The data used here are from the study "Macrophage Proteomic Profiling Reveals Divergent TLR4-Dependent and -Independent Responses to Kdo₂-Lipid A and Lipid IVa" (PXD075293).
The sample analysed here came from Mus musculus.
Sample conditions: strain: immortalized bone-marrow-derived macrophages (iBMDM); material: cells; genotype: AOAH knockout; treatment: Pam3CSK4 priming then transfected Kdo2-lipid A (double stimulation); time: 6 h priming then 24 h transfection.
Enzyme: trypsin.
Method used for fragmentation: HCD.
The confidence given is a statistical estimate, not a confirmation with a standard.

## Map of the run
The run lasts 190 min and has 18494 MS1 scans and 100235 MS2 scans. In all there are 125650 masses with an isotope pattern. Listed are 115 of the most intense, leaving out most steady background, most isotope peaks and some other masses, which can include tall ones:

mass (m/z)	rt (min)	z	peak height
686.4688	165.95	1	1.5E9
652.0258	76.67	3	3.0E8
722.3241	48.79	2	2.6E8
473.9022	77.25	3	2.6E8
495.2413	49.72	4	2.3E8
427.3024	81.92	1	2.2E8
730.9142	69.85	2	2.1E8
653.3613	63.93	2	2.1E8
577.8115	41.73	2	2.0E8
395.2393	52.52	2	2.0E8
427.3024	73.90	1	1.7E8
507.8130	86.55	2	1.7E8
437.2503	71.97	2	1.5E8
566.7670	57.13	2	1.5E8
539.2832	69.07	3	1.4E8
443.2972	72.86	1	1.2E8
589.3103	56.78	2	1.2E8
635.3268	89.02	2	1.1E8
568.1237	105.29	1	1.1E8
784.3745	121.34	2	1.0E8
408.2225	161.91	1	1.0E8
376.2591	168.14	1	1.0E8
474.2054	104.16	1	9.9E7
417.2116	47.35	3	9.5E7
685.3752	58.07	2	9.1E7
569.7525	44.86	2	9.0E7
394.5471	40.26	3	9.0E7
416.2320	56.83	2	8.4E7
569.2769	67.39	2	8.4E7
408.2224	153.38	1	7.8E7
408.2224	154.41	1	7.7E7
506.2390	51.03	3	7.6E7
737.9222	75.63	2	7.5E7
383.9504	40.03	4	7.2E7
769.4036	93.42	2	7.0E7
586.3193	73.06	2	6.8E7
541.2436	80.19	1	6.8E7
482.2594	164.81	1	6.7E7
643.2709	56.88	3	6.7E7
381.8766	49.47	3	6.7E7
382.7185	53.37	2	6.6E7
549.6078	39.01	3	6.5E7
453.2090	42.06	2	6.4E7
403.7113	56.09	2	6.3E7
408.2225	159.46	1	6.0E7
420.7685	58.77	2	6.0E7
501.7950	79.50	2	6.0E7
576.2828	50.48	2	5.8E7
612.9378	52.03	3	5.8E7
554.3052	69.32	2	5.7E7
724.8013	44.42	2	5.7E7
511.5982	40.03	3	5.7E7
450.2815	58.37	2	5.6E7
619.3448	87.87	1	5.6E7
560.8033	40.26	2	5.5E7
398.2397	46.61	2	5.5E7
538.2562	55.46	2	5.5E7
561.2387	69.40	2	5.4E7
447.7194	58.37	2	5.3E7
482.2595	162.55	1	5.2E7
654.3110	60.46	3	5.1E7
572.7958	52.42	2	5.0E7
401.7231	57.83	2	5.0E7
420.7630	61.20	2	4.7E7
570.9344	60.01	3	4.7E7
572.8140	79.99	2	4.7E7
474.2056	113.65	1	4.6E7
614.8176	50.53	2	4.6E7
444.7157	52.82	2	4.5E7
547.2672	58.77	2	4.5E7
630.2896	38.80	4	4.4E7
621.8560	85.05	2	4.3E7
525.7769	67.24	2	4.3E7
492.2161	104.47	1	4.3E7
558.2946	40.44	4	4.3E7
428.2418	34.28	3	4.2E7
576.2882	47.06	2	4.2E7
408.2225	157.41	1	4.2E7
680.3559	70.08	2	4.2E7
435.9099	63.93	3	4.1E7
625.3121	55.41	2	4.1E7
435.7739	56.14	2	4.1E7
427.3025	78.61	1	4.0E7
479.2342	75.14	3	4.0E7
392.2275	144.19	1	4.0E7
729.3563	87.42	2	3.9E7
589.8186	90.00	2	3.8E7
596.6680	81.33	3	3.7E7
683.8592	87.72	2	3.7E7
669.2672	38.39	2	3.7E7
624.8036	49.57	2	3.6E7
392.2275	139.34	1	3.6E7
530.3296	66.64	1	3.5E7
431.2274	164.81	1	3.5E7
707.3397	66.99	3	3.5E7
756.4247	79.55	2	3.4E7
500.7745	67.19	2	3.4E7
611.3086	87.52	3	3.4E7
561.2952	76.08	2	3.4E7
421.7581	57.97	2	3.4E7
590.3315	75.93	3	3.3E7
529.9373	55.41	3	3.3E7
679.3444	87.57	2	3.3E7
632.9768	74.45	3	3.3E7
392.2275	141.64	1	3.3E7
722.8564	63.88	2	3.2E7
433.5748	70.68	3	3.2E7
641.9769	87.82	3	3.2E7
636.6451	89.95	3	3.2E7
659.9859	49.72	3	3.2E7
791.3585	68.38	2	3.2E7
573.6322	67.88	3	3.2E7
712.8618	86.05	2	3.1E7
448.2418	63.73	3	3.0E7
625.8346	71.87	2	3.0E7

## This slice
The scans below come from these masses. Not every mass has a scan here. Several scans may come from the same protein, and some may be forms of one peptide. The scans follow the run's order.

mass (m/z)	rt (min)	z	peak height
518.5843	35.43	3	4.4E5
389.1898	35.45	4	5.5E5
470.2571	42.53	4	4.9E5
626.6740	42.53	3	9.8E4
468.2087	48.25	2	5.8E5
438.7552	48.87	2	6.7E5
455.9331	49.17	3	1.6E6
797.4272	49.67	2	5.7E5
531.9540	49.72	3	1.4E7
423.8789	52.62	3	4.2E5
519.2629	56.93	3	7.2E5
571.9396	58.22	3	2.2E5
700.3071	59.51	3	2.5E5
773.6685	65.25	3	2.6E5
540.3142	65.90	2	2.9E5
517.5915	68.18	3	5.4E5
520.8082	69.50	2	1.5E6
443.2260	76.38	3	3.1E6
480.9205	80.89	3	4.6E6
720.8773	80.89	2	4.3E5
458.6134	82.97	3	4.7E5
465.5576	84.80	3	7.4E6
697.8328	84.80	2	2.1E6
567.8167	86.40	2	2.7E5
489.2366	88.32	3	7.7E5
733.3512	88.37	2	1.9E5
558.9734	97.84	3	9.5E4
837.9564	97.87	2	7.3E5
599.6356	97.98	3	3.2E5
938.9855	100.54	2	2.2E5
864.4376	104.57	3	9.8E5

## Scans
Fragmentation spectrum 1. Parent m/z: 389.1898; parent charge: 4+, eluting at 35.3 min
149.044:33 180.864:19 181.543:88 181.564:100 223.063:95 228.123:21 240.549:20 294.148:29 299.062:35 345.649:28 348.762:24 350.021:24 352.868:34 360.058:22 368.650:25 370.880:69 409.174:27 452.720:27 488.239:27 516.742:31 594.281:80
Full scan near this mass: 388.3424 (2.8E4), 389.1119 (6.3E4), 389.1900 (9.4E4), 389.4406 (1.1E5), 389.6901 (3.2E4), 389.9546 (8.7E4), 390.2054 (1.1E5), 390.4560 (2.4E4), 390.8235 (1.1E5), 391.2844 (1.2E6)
Peptide: AAHSEGHITAGLDM[+15.9949]K
Chance of being right: 99%
Source protein: T-complex protein 1 subunit beta (Cct2, P80314)
Annotation: y2+ 294.148 | y3+ 409.174 | y11++ 594.281 | b7++ 345.649 | b9++ 452.720 | b10++ 488.239 | b11++ 516.742

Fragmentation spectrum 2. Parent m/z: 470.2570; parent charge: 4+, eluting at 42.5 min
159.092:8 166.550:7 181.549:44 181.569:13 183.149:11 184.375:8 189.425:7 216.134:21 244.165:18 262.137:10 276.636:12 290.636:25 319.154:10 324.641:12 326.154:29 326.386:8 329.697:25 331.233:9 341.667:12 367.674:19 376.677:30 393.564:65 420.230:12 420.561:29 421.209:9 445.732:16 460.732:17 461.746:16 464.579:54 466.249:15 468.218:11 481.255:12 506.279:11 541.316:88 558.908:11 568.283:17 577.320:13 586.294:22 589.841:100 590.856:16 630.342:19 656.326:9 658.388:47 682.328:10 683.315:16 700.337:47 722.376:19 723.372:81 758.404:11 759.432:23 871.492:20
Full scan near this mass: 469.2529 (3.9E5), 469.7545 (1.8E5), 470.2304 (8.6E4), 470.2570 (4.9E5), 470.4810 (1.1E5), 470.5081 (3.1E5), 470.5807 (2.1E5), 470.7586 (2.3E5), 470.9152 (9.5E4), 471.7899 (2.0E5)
Peptide: QREATNPPIIQEEKPK
Chance of being right: 90%
Source protein: Protein disulfide-isomerase A3 (Pdia3, P27773)
Annotation: y2+ 244.165 | y5+ 630.342 | y6+ 758.404 | y7+ 871.492 | y9++ 541.316 | y10++ 589.841 | y10+++ 393.564 | b5+ 586.294 | b6+ 700.337 | b4-NH3+ 468.218 | b5-H2O+ 568.283 | b6-H2O+ 682.328 | b6-NH3+ 683.315 | b6-H2O++ 341.667

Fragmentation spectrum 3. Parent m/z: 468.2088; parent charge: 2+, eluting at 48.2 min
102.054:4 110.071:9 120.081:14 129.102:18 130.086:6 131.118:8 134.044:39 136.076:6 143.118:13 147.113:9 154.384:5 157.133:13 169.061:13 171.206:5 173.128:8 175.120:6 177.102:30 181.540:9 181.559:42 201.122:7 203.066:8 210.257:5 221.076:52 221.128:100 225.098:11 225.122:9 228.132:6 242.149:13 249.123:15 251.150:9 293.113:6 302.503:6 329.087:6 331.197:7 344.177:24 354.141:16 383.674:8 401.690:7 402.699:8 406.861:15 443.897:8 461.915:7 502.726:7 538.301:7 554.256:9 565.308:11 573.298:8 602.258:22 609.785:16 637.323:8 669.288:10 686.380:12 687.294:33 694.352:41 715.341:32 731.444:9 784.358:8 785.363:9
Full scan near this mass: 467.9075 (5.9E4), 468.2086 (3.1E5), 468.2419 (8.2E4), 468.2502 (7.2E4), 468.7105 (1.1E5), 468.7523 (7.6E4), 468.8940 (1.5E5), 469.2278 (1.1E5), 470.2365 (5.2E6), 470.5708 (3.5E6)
Peptide: TFSHELSD
Chance of being right: 90%
Source protein: Protein disulfide-isomerase A3 (Pdia3, P27773)
Annotation: y1+ 134.044 | y2+ 221.076 | y6+ 687.294 | b2+ 249.123 | b5+ 602.258 | b6+ 715.341 | b7++ 401.690 | y2-H2O+ 203.066 | y6-H2O+ 669.288 | b7-H2O+ 784.358 | a2+ 221.128 | LS-CO internal 173.128 | LS internal 201.122 | SH internal 225.098 | SHE internal 354.141 | E immonium 102.054 | H immonium 110.071 | F immonium 120.081

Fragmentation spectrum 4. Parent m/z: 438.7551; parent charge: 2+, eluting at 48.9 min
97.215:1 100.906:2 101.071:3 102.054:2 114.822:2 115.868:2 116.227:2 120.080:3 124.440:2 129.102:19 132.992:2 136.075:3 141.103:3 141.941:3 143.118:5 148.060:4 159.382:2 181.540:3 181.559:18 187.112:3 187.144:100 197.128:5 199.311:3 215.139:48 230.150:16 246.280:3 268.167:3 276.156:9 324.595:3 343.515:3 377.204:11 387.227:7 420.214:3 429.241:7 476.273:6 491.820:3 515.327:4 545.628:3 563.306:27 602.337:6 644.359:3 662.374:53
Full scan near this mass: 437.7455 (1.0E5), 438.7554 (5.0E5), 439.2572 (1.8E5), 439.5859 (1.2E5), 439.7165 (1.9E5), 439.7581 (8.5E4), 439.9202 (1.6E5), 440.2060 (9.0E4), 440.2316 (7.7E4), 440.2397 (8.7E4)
Peptide: TLVSVTKE
Chance of being right: 99%
Source protein: Heat shock protein HSP 90-alpha (Hsp90aa1, P07901)
Annotation: y1+ 148.060 | y2+ 276.156 | y3+ 377.204 | y4+ 476.273 | y5+ 563.306 | y6+ 662.374 | b2+ 215.139 | y6-H2O+ 644.359 | b2-H2O+ 197.128 | a2+ 187.144 | TK internal 230.150 | VSVT internal 387.227

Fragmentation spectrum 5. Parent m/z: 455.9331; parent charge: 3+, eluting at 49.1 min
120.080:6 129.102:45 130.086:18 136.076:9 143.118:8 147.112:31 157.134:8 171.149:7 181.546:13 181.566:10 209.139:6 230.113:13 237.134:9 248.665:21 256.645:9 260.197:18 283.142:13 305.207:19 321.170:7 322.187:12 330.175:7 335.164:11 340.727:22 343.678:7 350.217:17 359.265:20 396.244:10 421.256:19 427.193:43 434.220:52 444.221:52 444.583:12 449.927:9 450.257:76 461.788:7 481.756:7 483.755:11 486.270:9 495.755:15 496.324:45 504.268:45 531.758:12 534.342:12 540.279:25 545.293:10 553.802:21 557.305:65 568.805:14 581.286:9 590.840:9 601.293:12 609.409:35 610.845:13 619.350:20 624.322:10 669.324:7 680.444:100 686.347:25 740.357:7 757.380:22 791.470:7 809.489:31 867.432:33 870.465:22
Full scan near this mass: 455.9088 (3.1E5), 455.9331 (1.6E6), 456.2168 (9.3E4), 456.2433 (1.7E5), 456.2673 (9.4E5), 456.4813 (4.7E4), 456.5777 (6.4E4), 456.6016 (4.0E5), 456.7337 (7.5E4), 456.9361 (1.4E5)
Peptide: KGSGNLEAIHVIK
Chance of being right: 99%
Source protein: T-complex protein 1 subunit beta (Cct2, P80314)
Annotation: y1+ 147.112 | y2+ 260.197 | y3+ 359.265 | y4+ 496.324 | y4++ 248.665 | y5+ 609.409 | y5++ 305.207 | y6+ 680.444 | y6++ 340.727 | y7+ 809.489 | y8++ 461.788 | y11++ 590.840 | y12++ 619.350 | b4+ 330.175 | b5+ 444.221 | b6+ 557.305 | b7+ 686.347 | b7++ 343.678 | b8+ 757.380 | b9+ 870.465 | b10++ 504.268 | b11++ 553.802 | y1-H2O+ 129.102 | y1-NH3+ 130.086 | y7-H2O+ 791.470 | y7-H2O++ 396.244 | b5-NH3+ 427.193 | b6-NH3+ 540.279 | b7-NH3+ 669.324 | b7-NH3++ 335.164 | b8-NH3+ 740.357 | b10-NH3++ 495.755 | b11-NH3++ 545.293 | parent-H2O+++ 449.927 | parent-NH3+++ 450.257 | HV-CO internal 209.139 | HV internal 237.134 | AIH internal 322.187 | IHV internal 350.217 | AIHV internal 421.256

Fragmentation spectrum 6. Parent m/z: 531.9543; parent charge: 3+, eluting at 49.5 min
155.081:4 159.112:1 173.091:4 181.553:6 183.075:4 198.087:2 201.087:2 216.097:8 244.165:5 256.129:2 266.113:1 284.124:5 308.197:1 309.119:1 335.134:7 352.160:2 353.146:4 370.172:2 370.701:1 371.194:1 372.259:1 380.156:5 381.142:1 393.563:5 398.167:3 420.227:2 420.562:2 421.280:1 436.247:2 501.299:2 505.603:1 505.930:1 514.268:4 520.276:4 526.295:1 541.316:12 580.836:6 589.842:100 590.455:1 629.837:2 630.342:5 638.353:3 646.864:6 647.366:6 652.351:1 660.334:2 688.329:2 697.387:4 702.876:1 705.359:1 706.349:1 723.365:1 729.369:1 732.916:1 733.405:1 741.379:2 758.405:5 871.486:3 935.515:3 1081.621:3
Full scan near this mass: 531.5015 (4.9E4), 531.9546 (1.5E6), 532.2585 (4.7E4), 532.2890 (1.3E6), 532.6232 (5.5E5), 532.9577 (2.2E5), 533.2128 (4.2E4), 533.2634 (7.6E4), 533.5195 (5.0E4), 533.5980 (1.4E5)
Compared with scan 2, this peptide measures about 284.16 Da lighter. The peaks in common include that scan's y2+, y5+, y6+, y7+, y9++ and y10++.
Peptide: EATNPPIIQEEKPK
Chance of being right: 99%
Source protein: Protein disulfide-isomerase A3 (Pdia3, P27773)
Annotation: y2+ 244.165 | y3+ 372.259 | y4+ 501.299 | y5+ 630.342 | y6+ 758.405 | y7+ 871.486 | y7++ 436.247 | y9+ 1081.621 | y9++ 541.316 | y10++ 589.842 | y11++ 646.864 | y12++ 697.387 | b2+ 201.087 | b7+ 723.365 | y6-NH3+ 741.379 | y6-H2O++ 370.701 | y6-NH3++ 371.194 | y10-H2O++ 580.836 | y11-NH3++ 638.353 | b2-H2O+ 183.075 | b3-H2O+ 284.124 | b4-H2O+ 398.167 | b7-H2O+ 705.359 | a2+ 173.091 | TN-H2O internal 198.087 | TN internal 216.097 | PPI internal 308.197 | PPII internal 421.280 | y11++ M+1 647.366

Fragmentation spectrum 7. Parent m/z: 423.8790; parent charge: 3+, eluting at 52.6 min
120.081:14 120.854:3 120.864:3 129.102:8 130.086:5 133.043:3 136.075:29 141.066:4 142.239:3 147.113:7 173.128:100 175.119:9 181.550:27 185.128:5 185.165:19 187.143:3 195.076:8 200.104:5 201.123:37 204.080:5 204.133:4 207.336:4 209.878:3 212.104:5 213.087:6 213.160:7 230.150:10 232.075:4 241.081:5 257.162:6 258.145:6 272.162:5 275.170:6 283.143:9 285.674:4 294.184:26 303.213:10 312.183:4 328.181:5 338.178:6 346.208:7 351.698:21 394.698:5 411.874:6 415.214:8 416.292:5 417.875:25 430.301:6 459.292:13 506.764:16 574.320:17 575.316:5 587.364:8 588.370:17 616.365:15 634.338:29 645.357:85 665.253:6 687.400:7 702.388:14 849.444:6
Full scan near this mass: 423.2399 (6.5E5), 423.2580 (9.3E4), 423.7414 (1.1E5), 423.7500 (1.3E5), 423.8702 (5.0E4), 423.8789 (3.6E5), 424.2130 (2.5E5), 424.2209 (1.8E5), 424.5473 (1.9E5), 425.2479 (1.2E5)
Peptide: QEYFDGNLKR
Chance of being right: 99%
Source protein: Protein disulfide-isomerase A3 (Pdia3, P27773)
Annotation: y1+ 175.119 | y2+ 303.213 | y5+ 587.364 | y5++ 294.184 | y6+ 702.388 | y6++ 351.698 | y8++ 506.764 | y8+++ 338.178 | y4-NH3++ 257.162 | y5-NH3++ 285.674 | b2-NH3+ 241.081 | b5-H2O+ 665.253 | parent-H2O+++ 417.875 | F immonium 120.081 | Y immonium 136.075

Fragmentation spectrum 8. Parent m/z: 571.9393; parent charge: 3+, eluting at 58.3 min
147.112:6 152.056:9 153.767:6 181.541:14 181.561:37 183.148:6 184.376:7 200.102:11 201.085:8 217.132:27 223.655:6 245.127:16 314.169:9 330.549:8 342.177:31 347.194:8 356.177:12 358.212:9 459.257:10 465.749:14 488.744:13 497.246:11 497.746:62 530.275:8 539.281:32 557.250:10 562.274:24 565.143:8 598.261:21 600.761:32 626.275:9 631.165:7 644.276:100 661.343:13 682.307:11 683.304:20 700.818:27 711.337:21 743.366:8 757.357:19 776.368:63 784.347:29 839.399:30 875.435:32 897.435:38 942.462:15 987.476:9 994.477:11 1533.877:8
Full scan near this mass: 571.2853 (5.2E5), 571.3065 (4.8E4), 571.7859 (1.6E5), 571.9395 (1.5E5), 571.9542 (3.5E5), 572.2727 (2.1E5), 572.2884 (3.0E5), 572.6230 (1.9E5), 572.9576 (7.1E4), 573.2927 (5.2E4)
Peptide: EALLSSAVDH[+57.0215]GSDEAR
Chance of being right: 15%
Competing matches: EALLSSAVDHGSDE[+57.0215]AR (10%); EALLSSAVDHGSD[+57.0215]EAR (5%); EALLSSAVD[+57.0215]HGSDEAR (5%)
Too few site-determining ions to place the modification firmly.
Source protein: T-complex protein 1 subunit beta (Cct2, P80314), if the peptide is right
Annotation, taking the likeliest candidate: y10++ 557.250 | y11++ 600.761 | y12++ 644.276 | y13++ 700.818 | y14++ 757.357 | b2+ 201.085 | b3+ 314.169

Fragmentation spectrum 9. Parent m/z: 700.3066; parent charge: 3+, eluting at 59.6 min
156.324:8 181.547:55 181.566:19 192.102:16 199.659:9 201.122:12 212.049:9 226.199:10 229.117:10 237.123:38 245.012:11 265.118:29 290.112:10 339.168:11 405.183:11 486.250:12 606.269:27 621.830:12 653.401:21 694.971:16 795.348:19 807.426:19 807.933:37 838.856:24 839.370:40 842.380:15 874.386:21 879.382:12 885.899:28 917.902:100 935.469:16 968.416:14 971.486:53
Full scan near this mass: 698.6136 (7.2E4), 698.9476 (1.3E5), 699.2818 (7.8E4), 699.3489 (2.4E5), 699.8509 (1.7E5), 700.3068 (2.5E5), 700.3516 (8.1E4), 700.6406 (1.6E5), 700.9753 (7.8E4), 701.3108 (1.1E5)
Peptide: YTSASGDEM[+15.9949]VSLKDYC[+57.0215]TR
Chance of being right: 90%
Source protein: Heat shock protein HSP 90-alpha (Hsp90aa1, P07901)
Annotation: y6+ 842.380 | y13++ 795.348 | y14++ 838.856 | y15++ 874.386 | y16++ 917.902 | y17++ 968.416 | b2+ 265.118 | y16-CH4SO++ 885.899 | b4-H2O+ 405.183 | a2+ 237.123

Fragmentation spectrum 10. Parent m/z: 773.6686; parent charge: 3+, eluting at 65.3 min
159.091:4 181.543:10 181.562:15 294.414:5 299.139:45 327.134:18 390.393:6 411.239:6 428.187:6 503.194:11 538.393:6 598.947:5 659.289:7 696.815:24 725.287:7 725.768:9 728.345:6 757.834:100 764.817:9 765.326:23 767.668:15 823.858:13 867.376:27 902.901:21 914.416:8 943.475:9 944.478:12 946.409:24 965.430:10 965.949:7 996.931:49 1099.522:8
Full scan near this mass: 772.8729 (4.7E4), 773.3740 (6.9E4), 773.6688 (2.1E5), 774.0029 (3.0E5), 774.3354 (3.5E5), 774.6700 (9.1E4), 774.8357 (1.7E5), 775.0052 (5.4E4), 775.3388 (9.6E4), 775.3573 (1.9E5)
Peptide: YYTSASGDEM[+15.9949]VSLK[+57.0215]DYC[+57.0215]TR
Chance of being right: 25%
Competing matches: YYTSASGDEM[+15.9949]VSLKD[+57.0215]YC[+57.0215]TR (10%)
Too few site-determining ions to place the modification firmly.
Source protein: Heat shock protein HSP 90-alpha (Hsp90aa1, P07901), if the peptide is right
Annotation, taking the likeliest candidate: y8+ 1099.522 | y13++ 823.858 | y14++ 867.376 | y15++ 902.901 | y16++ 946.409 | y17++ 996.931 | b2+ 327.134 | b3+ 428.187 | y16-CH4SO++ 914.416 | a2+ 299.139 | parent-H2O+++ 767.668

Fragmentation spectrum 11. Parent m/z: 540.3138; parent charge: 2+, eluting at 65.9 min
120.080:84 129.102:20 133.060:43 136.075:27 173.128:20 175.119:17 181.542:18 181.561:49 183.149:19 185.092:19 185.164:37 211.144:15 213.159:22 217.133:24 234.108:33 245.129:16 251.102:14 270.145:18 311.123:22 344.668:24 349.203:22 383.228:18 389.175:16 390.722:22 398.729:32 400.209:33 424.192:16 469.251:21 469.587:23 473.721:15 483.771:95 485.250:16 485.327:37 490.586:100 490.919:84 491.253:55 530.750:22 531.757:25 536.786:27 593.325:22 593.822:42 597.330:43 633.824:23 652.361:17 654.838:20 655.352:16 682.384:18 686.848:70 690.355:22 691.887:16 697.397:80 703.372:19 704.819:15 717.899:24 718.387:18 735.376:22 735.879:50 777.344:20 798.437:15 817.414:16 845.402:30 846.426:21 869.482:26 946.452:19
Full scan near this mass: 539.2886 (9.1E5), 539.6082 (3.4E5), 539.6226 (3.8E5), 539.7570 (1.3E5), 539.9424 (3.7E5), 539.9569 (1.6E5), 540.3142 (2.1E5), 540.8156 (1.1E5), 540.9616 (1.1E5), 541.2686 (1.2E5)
Peptide: LPATPQLPSR
Chance of being right: 98%
Source protein: WAS/WASL-interacting protein family member 1 (Wipf1, Q8K1I7)
Annotation: y1+ 175.119 | y6+ 697.397 | y6++ 349.203 | y8+ 869.482 | y9++ 483.771 | b2+ 211.144 | b4+ 383.228 | y7-H2O++ 390.722 | a2+ 183.149

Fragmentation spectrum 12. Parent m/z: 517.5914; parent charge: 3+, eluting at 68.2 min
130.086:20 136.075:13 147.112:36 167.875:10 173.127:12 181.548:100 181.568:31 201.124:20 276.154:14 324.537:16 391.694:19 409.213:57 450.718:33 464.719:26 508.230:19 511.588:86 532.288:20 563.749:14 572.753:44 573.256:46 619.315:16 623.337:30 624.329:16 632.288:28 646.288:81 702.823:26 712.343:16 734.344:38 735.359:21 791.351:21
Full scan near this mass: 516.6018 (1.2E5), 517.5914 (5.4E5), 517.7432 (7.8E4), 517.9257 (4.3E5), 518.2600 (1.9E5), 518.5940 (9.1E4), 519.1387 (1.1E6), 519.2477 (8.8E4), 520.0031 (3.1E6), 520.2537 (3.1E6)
Peptide: RDLFSDGHSEFLK
Chance of being right: 99%
Source protein: Protein disulfide-isomerase A3 (Pdia3, P27773)
Annotation: y1+ 147.112 | y5+ 623.337 | y7++ 409.213 | b4+ 532.288 | b5+ 619.315 | b6+ 734.344 | b8++ 464.719 | b9++ 508.230 | b10++ 572.753 | b11++ 646.288 | b12++ 702.823 | y1-NH3+ 130.086 | b10-H2O++ 563.749 | parent-H2O+++ 511.588 | b10++ M+1 573.256

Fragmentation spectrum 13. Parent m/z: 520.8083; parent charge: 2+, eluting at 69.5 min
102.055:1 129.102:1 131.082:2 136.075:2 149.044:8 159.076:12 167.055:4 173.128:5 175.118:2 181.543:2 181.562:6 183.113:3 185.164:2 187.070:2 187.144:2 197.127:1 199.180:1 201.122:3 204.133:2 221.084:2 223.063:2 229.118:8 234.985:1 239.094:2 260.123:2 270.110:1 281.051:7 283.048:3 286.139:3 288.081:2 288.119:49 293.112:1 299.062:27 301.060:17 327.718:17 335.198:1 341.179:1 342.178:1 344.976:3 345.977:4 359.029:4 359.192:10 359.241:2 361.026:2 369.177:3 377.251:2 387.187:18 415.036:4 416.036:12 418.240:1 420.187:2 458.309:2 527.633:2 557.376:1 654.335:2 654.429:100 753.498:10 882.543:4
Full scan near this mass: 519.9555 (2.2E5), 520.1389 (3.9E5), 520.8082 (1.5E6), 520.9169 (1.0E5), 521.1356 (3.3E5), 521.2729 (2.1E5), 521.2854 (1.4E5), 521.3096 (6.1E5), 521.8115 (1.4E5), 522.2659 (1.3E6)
Peptide: TGEVPVVAIR
Chance of being right: 99%
Source protein: Protein disulfide-isomerase A3 (Pdia3, P27773)
Annotation: y1+ 175.118 | y3+ 359.241 | y4+ 458.309 | y5+ 557.376 | y6+ 654.429 | y6++ 327.718 | y7+ 753.498 | y7++ 377.251 | y8+ 882.543 | b2+ 159.076 | b3+ 288.119 | b4+ 387.187 | b3-H2O+ 270.110 | b4-H2O+ 369.177 | a2+ 131.082 | a3+ 260.123 | a4+ 359.192 | GE internal 187.070 | VP internal 197.127 | EV-CO internal 201.122 | EV internal 229.118 | GEV internal 286.139 | E immonium 102.055

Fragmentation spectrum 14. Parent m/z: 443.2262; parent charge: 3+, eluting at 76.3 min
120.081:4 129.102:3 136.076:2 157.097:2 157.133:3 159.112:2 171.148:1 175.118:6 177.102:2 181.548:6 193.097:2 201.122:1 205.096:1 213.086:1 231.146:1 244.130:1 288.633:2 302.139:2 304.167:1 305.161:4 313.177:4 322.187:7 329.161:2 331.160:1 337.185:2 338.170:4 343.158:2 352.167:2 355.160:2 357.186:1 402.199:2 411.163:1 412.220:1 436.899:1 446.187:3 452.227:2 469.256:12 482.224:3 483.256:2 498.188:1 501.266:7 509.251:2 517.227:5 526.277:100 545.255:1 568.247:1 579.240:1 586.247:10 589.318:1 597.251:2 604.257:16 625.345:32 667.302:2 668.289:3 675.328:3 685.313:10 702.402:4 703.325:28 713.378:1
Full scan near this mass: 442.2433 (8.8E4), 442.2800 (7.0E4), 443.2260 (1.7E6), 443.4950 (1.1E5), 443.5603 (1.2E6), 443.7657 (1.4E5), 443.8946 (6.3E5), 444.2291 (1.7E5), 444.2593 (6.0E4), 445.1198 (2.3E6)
Peptide: SDKDASVVGFFR
Chance of being right: 99%
Source protein: Protein disulfide-isomerase A3 (Pdia3, P27773)
Annotation: y1+ 175.118 | y2+ 322.187 | y3+ 469.256 | y4+ 526.277 | y5+ 625.345 | y5++ 313.177 | b3+ 331.160 | b4+ 446.187 | b5+ 517.227 | b6+ 604.257 | b7+ 703.325 | b7++ 352.167 | y2-NH3+ 305.161 | y3-NH3+ 452.227 | y4-NH3+ 509.251 | b6-H2O+ 586.247 | b7-H2O+ 685.313 | b7-H2O++ 343.158 | a7+ 675.328 | VG-CO internal 129.102 | VG internal 157.097 | GF-CO internal 177.102 | GF internal 205.096 | DK internal 244.130 | VGF internal 304.167 | KDAS internal 402.199 | F immonium 120.081

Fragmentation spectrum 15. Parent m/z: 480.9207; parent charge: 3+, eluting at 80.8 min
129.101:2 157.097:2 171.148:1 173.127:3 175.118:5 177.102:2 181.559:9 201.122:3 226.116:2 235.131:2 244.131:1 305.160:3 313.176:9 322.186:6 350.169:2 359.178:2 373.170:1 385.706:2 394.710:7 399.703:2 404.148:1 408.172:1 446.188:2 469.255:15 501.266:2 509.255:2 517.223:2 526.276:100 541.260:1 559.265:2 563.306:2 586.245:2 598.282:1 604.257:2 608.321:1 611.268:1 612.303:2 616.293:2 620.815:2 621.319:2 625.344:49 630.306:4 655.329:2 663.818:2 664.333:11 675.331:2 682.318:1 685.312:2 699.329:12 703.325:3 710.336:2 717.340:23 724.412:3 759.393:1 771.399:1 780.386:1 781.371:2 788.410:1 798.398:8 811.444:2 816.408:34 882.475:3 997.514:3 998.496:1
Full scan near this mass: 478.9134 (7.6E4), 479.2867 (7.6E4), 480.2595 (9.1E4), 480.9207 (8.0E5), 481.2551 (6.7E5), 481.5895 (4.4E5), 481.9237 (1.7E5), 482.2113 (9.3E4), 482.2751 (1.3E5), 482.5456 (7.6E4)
Compared with scan 14, the neutral mass is about 113.08 Da heavier. The peaks in common include scan 14's y1+, y2+, y3+, y4+, y5+ and y5++. Moved by the same mass: that scan's b4+ to 559.265 (b5+ here), b5+ to 630.306 (b6+ here), b6+ to 717.340 (b7+ here), b7+ to 816.408 (b8+ here).
Peptide: ISDKDASVVGFFR
Chance of being right: 99%
Source protein: Protein disulfide-isomerase A3 (Pdia3, P27773)
Annotation: y1+ 175.118 | y2+ 322.186 | y3+ 469.255 | y3++ 235.131 | y4+ 526.276 | y5+ 625.344 | y5++ 313.176 | y6+ 724.412 | y7+ 811.444 | y8+ 882.475 | y9+ 997.514 | y10++ 563.306 | y11++ 620.815 | y12++ 664.333 | b2+ 201.122 | b5+ 559.265 | b6+ 630.306 | b7+ 717.340 | b8+ 816.408 | y2-NH3+ 305.160 | y4-NH3+ 509.255 | y5-NH3+ 608.321 | y12-H2O++ 655.329 | b5-H2O+ 541.260 | b6-H2O+ 612.303 | b7-H2O+ 699.329 | b7-H2O++ 350.169 | b8-H2O+ 798.398 | b8-H2O++ 399.703 | a2+ 173.127 | a8+ 788.410 | VG-CO internal 129.101 | VG internal 157.097 | DK internal 244.131 | DASV internal 373.170 | SDKD internal 446.188 | y11++ M+1 621.319

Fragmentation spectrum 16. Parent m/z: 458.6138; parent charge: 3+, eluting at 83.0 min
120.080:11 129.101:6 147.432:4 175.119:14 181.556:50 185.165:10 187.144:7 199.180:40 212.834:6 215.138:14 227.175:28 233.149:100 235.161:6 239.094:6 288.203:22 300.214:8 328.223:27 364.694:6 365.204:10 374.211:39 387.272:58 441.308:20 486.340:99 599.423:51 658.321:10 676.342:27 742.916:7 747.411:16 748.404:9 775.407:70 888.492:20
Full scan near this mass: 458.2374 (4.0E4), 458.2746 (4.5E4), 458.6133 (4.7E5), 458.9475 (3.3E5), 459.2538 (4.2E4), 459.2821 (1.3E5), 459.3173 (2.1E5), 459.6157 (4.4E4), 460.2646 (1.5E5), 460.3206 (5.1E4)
Peptide: FLRGDSVIVVLR
Chance of being right: 99%
Source protein: Small nuclear ribonucleoprotein Sm D2 (Snrpd2, P62317)
Annotation: y1+ 175.119 | y2+ 288.203 | y3+ 387.272 | y4+ 486.340 | y5+ 599.423 | y5++ 300.214 | b6+ 676.342 | b7+ 775.407 | b8+ 888.492 | y4-NH3++ 235.161 | a7+ 747.411 | F immonium 120.080

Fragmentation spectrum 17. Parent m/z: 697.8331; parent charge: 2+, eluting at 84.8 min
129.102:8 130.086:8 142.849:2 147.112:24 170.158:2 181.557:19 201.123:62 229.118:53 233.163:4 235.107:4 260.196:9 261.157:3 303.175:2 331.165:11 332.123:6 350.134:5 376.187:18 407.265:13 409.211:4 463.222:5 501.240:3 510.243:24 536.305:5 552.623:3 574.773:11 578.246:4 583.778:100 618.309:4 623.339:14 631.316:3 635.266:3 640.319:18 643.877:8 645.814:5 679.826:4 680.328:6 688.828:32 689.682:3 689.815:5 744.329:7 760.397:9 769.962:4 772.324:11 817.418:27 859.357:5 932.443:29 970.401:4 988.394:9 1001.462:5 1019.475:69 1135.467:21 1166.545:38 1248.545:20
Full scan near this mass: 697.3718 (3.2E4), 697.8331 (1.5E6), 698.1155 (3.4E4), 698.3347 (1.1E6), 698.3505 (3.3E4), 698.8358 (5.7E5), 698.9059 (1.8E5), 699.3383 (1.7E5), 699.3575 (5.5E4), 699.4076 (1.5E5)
Compared with scan 12, the neutral mass is about 156.10 Da lighter. Recurring here: scan 12's y1+, y5+ and y7++. Shifted by that mass: that scan's b4+ to 376.187 (b3+ here), b5+ to 463.222 (b4+ here), b6+ to 578.246 (b5+ here).
Peptide: DLFSDGHSEFLK
Chance of being right: 99%
Source protein: Protein disulfide-isomerase A3 (Pdia3, P27773)
Annotation: y1+ 147.112 | y2+ 260.196 | y3+ 407.265 | y4+ 536.305 | y5+ 623.339 | y6+ 760.397 | y7+ 817.418 | y7++ 409.211 | y8+ 932.443 | y9+ 1019.475 | y9++ 510.243 | y10+ 1166.545 | y10++ 583.778 | y11++ 640.319 | b2+ 229.118 | b3+ 376.187 | b4+ 463.222 | b5+ 578.246 | b6+ 635.266 | b7+ 772.324 | b8+ 859.357 | b9+ 988.394 | b10+ 1135.467 | b11+ 1248.545 | y1-H2O+ 129.102 | y1-NH3+ 130.086 | y9-H2O+ 1001.462 | y9-H2O++ 501.240 | y10-H2O++ 574.773 | y11-H2O++ 631.316 | a2+ 201.123 | a7+ 744.329 | parent-H2O++ 688.828 | LF-CO internal 233.163 | FS internal 235.107 | LF internal 261.157 | FSD-H2O internal 332.123 | FSD internal 350.134

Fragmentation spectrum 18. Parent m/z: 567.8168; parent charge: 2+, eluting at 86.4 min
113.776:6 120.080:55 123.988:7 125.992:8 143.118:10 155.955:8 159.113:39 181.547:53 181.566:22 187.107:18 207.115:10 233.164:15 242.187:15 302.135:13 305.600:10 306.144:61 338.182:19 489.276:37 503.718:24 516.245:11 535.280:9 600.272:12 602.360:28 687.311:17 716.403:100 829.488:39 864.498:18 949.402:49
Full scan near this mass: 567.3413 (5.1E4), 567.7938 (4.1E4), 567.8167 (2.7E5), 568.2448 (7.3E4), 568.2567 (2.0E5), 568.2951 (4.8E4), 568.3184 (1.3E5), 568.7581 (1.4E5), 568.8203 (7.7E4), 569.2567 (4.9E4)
Peptide: AFSLNSNLIR
Chance of being right: 65%
Source protein: Zinc finger protein 397 (Zfp397, Q7TNK4), if the peptide is right
Annotation: y5+ 602.360 | y6+ 716.403 | y7+ 829.488 | b3+ 306.144 | b5-NH3+ 516.245 | F immonium 120.080

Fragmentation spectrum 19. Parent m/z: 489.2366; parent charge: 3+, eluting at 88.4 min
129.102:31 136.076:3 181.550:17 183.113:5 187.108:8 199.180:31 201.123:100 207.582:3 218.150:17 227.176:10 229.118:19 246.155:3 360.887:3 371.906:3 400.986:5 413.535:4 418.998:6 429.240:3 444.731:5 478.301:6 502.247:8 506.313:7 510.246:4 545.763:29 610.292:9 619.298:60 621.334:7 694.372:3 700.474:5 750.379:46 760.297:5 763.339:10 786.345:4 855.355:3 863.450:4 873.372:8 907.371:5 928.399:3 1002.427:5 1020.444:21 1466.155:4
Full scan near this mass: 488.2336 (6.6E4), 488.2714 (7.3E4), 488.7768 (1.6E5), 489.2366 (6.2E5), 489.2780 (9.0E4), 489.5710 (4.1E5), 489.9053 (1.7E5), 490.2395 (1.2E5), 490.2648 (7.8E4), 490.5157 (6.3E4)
Relative to scan 17, this peptide measures about 71.04 Da heavier. Recurring here: scan 17's b2+. Shifted by that mass, divided by the ion's charge: scan 17's y1+ to 218.150 (y2+ here), y3+ to 478.301 (y4+ here), y5+ to 694.372 (y6+ here), y7++ to 444.731 (y8++ here), y9++ to 545.763 (y10++ here).
Peptide: DLFSDGHSEFLKA
Chance of being right: 99%
Source protein: Protein disulfide-isomerase A3 (Pdia3, P27773)
Annotation: y2+ 218.150 | y4+ 478.301 | y6+ 694.372 | y8++ 444.731 | y9++ 502.247 | y10++ 545.763 | y11++ 619.298 | b2+ 229.118 | y11-H2O++ 610.292 | a2+ 201.123

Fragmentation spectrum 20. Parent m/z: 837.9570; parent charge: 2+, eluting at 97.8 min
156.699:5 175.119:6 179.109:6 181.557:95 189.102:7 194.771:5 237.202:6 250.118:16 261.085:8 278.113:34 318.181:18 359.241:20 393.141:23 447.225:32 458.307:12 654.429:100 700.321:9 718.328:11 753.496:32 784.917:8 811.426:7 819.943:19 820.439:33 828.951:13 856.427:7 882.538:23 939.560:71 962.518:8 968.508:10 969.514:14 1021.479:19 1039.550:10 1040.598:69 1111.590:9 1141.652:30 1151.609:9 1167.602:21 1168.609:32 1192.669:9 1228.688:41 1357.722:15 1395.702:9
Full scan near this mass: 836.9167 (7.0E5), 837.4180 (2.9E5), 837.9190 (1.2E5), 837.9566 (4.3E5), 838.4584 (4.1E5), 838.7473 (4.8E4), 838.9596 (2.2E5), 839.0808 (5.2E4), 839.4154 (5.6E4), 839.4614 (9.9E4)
Compared with scan 13, this peptide measures about 634.30 Da heavier. Shared peaks include that scan's y1+, y3+, y4+, y6+, y7+ and y8+. Moved by the same mass: scan 13's b4+ to 1021.479 (b10+ here).
Peptide: FGLESTTGEVPVVAIR
Chance of being right: 99%
Source protein: Protein disulfide-isomerase A3 (Pdia3, P27773)
Annotation: y1+ 175.119 | y3+ 359.241 | y4+ 458.307 | y6+ 654.429 | y7+ 753.496 | y8+ 882.538 | y9+ 939.560 | y10+ 1040.598 | y11+ 1141.652 | y12+ 1228.688 | y13+ 1357.722 | b3+ 318.181 | b4+ 447.225 | b10+ 1021.479 | parent-H2O++ 828.951

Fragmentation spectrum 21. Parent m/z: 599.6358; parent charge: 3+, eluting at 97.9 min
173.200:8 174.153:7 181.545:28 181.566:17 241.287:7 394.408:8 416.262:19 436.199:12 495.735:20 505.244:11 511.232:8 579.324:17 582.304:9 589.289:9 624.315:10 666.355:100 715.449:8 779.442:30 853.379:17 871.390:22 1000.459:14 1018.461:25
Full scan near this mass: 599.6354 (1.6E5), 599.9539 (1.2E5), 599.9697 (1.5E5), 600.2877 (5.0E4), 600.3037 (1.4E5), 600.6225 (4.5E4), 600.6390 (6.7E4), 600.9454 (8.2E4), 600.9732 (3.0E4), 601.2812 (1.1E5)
Peptide: EGGRELNDFISYLQR
Chance of being right: 90%
Source protein: Protein disulfide-isomerase A3 (Pdia3, P27773)
Annotation: y3+ 416.262 | y4+ 579.324 | y5+ 666.355 | y6+ 779.442 | b8+ 871.390 | b8++ 436.199 | b9+ 1018.461 | b6-H2O+ 624.315 | b8-H2O+ 853.379

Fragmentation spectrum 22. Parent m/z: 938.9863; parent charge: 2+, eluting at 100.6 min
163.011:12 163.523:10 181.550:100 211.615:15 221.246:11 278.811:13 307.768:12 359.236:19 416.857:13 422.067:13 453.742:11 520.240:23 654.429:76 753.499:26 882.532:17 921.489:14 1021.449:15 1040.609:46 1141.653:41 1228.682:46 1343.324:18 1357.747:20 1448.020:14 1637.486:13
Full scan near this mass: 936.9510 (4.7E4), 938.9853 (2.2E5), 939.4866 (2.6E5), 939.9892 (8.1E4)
Against scan 20, this peptide measures about 202.06 Da heavier. Recurring here: scan 20's y3+, y6+, y7+, y8+, y10+, y11+, y12+ and y13+. Shifted by that mass: that scan's b3+ to 520.240 (b5+ here).
Peptide: SDFGLESTTGEVPVVAIR
Chance of being right: 90%
Source protein: Protein disulfide-isomerase A3 (Pdia3, P27773)
Annotation: y3+ 359.236 | y6+ 654.429 | y7+ 753.499 | y8+ 882.532 | y10+ 1040.609 | y11+ 1141.653 | y12+ 1228.682 | y13+ 1357.747 | b5+ 520.240

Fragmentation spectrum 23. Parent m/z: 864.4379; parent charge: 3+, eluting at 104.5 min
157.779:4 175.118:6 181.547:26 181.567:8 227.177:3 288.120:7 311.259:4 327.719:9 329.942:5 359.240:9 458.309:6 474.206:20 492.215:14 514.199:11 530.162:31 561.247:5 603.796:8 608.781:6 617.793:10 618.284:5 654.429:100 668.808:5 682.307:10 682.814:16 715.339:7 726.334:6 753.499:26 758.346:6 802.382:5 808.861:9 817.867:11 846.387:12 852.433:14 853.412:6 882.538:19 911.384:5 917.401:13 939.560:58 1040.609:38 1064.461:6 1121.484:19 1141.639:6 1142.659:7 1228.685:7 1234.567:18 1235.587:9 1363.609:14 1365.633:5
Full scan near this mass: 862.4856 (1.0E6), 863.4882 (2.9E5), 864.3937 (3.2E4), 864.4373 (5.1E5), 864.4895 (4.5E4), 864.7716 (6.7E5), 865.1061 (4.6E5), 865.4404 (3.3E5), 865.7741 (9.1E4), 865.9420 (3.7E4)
Compared with scan 22, this peptide measures about 714.33 Da heavier. Recurring here: scan 22's y3+, y6+, y7+, y8+, y10+, y11+ and y12+. Shifted by that mass: scan 22's b5+ to 1234.567 (b11+ here).
Peptide: TFSHELSDFGLESTTGEVPVVAIR
Chance of being right: 99%
Source protein: Protein disulfide-isomerase A3 (Pdia3, P27773)
Annotation: y1+ 175.118 | y3+ 359.240 | y4+ 458.309 | y6+ 654.429 | y6++ 327.719 | y7+ 753.499 | y8+ 882.538 | y9+ 939.560 | y10+ 1040.609 | y11+ 1141.639 | y12+ 1228.685 | b6+ 715.339 | b7+ 802.382 | b8+ 917.401 | b9+ 1064.461 | b10+ 1121.484 | b10++ 561.247 | b11+ 1234.567 | b11++ 617.793 | b12+ 1363.609 | b12++ 682.307 | b11-H2O++ 608.781 | b15-H2O++ 817.867 | b16-H2O++ 846.387 | TGE internal 288.120 | b12++ M+1 682.814

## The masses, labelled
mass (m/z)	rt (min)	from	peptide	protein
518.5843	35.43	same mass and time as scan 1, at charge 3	AAHSEGHITAGLDM[+15.9949]K	Cct2
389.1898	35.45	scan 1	AAHSEGHITAGLDM[+15.9949]K	Cct2
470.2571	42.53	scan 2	QREATNPPIIQEEKPK	Pdia3
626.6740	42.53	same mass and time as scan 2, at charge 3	QREATNPPIIQEEKPK	Pdia3
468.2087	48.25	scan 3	TFSHELSD	Pdia3
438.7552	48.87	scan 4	TLVSVTKE	Hsp90aa1
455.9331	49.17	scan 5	KGSGNLEAIHVIK	Cct2
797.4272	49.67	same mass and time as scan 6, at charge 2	EATNPPIIQEEKPK	Pdia3
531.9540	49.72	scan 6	EATNPPIIQEEKPK	Pdia3
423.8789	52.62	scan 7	QEYFDGNLKR	Pdia3
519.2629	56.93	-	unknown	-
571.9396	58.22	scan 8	EALLSSAVDH[+57.0215]GSDEAR (only a guess)	Cct2, if the peptide is right
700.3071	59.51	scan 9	YTSASGDEM[+15.9949]VSLKDYC[+57.0215]TR	Hsp90aa1
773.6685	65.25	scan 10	YYTSASGDEM[+15.9949]VSLK[+57.0215]DYC[+57.0215]TR (only a guess)	Hsp90aa1, if the peptide is right
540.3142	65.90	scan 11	LPATPQLPSR	Wipf1
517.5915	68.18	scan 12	RDLFSDGHSEFLK	Pdia3
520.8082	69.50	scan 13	TGEVPVVAIR	Pdia3
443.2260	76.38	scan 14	SDKDASVVGFFR	Pdia3
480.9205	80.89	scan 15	ISDKDASVVGFFR	Pdia3
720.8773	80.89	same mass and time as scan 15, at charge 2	ISDKDASVVGFFR	Pdia3
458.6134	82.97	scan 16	FLRGDSVIVVLR	Snrpd2
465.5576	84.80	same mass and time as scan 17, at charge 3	DLFSDGHSEFLK	Pdia3
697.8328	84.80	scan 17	DLFSDGHSEFLK	Pdia3
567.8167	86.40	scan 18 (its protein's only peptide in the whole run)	AFSLNSNLIR (uncertain)	Zfp397, if the peptide is right (rests on one peptide)
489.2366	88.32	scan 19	DLFSDGHSEFLKA	Pdia3
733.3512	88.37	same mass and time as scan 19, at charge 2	DLFSDGHSEFLKA	Pdia3
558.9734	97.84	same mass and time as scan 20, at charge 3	FGLESTTGEVPVVAIR	Pdia3
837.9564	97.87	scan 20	FGLESTTGEVPVVAIR	Pdia3
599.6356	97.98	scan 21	EGGRELNDFISYLQR	Pdia3
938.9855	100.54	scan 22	SDFGLESTTGEVPVVAIR	Pdia3
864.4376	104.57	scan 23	TFSHELSDFGLESTTGEVPVVAIR	Pdia3

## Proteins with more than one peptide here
- Scans 1 and 5: 2 peptides of T-complex protein 1 subunit beta (Cct2, P80314). These scans cover residues 191-203 and 467-481 of its 535 residues. Scan 8 may belong here too.
- Scans 2, 3, 6, 7, 12, 13, 14, 15, 17, 19, 20, 21, 22 and 23: 14 peptides of Protein disulfide-isomerase A3 (Pdia3, P27773). These scans cover residues 149-174, 306-329, 354-363 and 468-496 of its 505 residues.
- Scans 4 and 9: 2 peptides of Heat shock protein HSP 90-alpha (Hsp90aa1, P07901). These scans cover residues 467-484 and 541-548 of its 733 residues. Scan 10 may belong here too.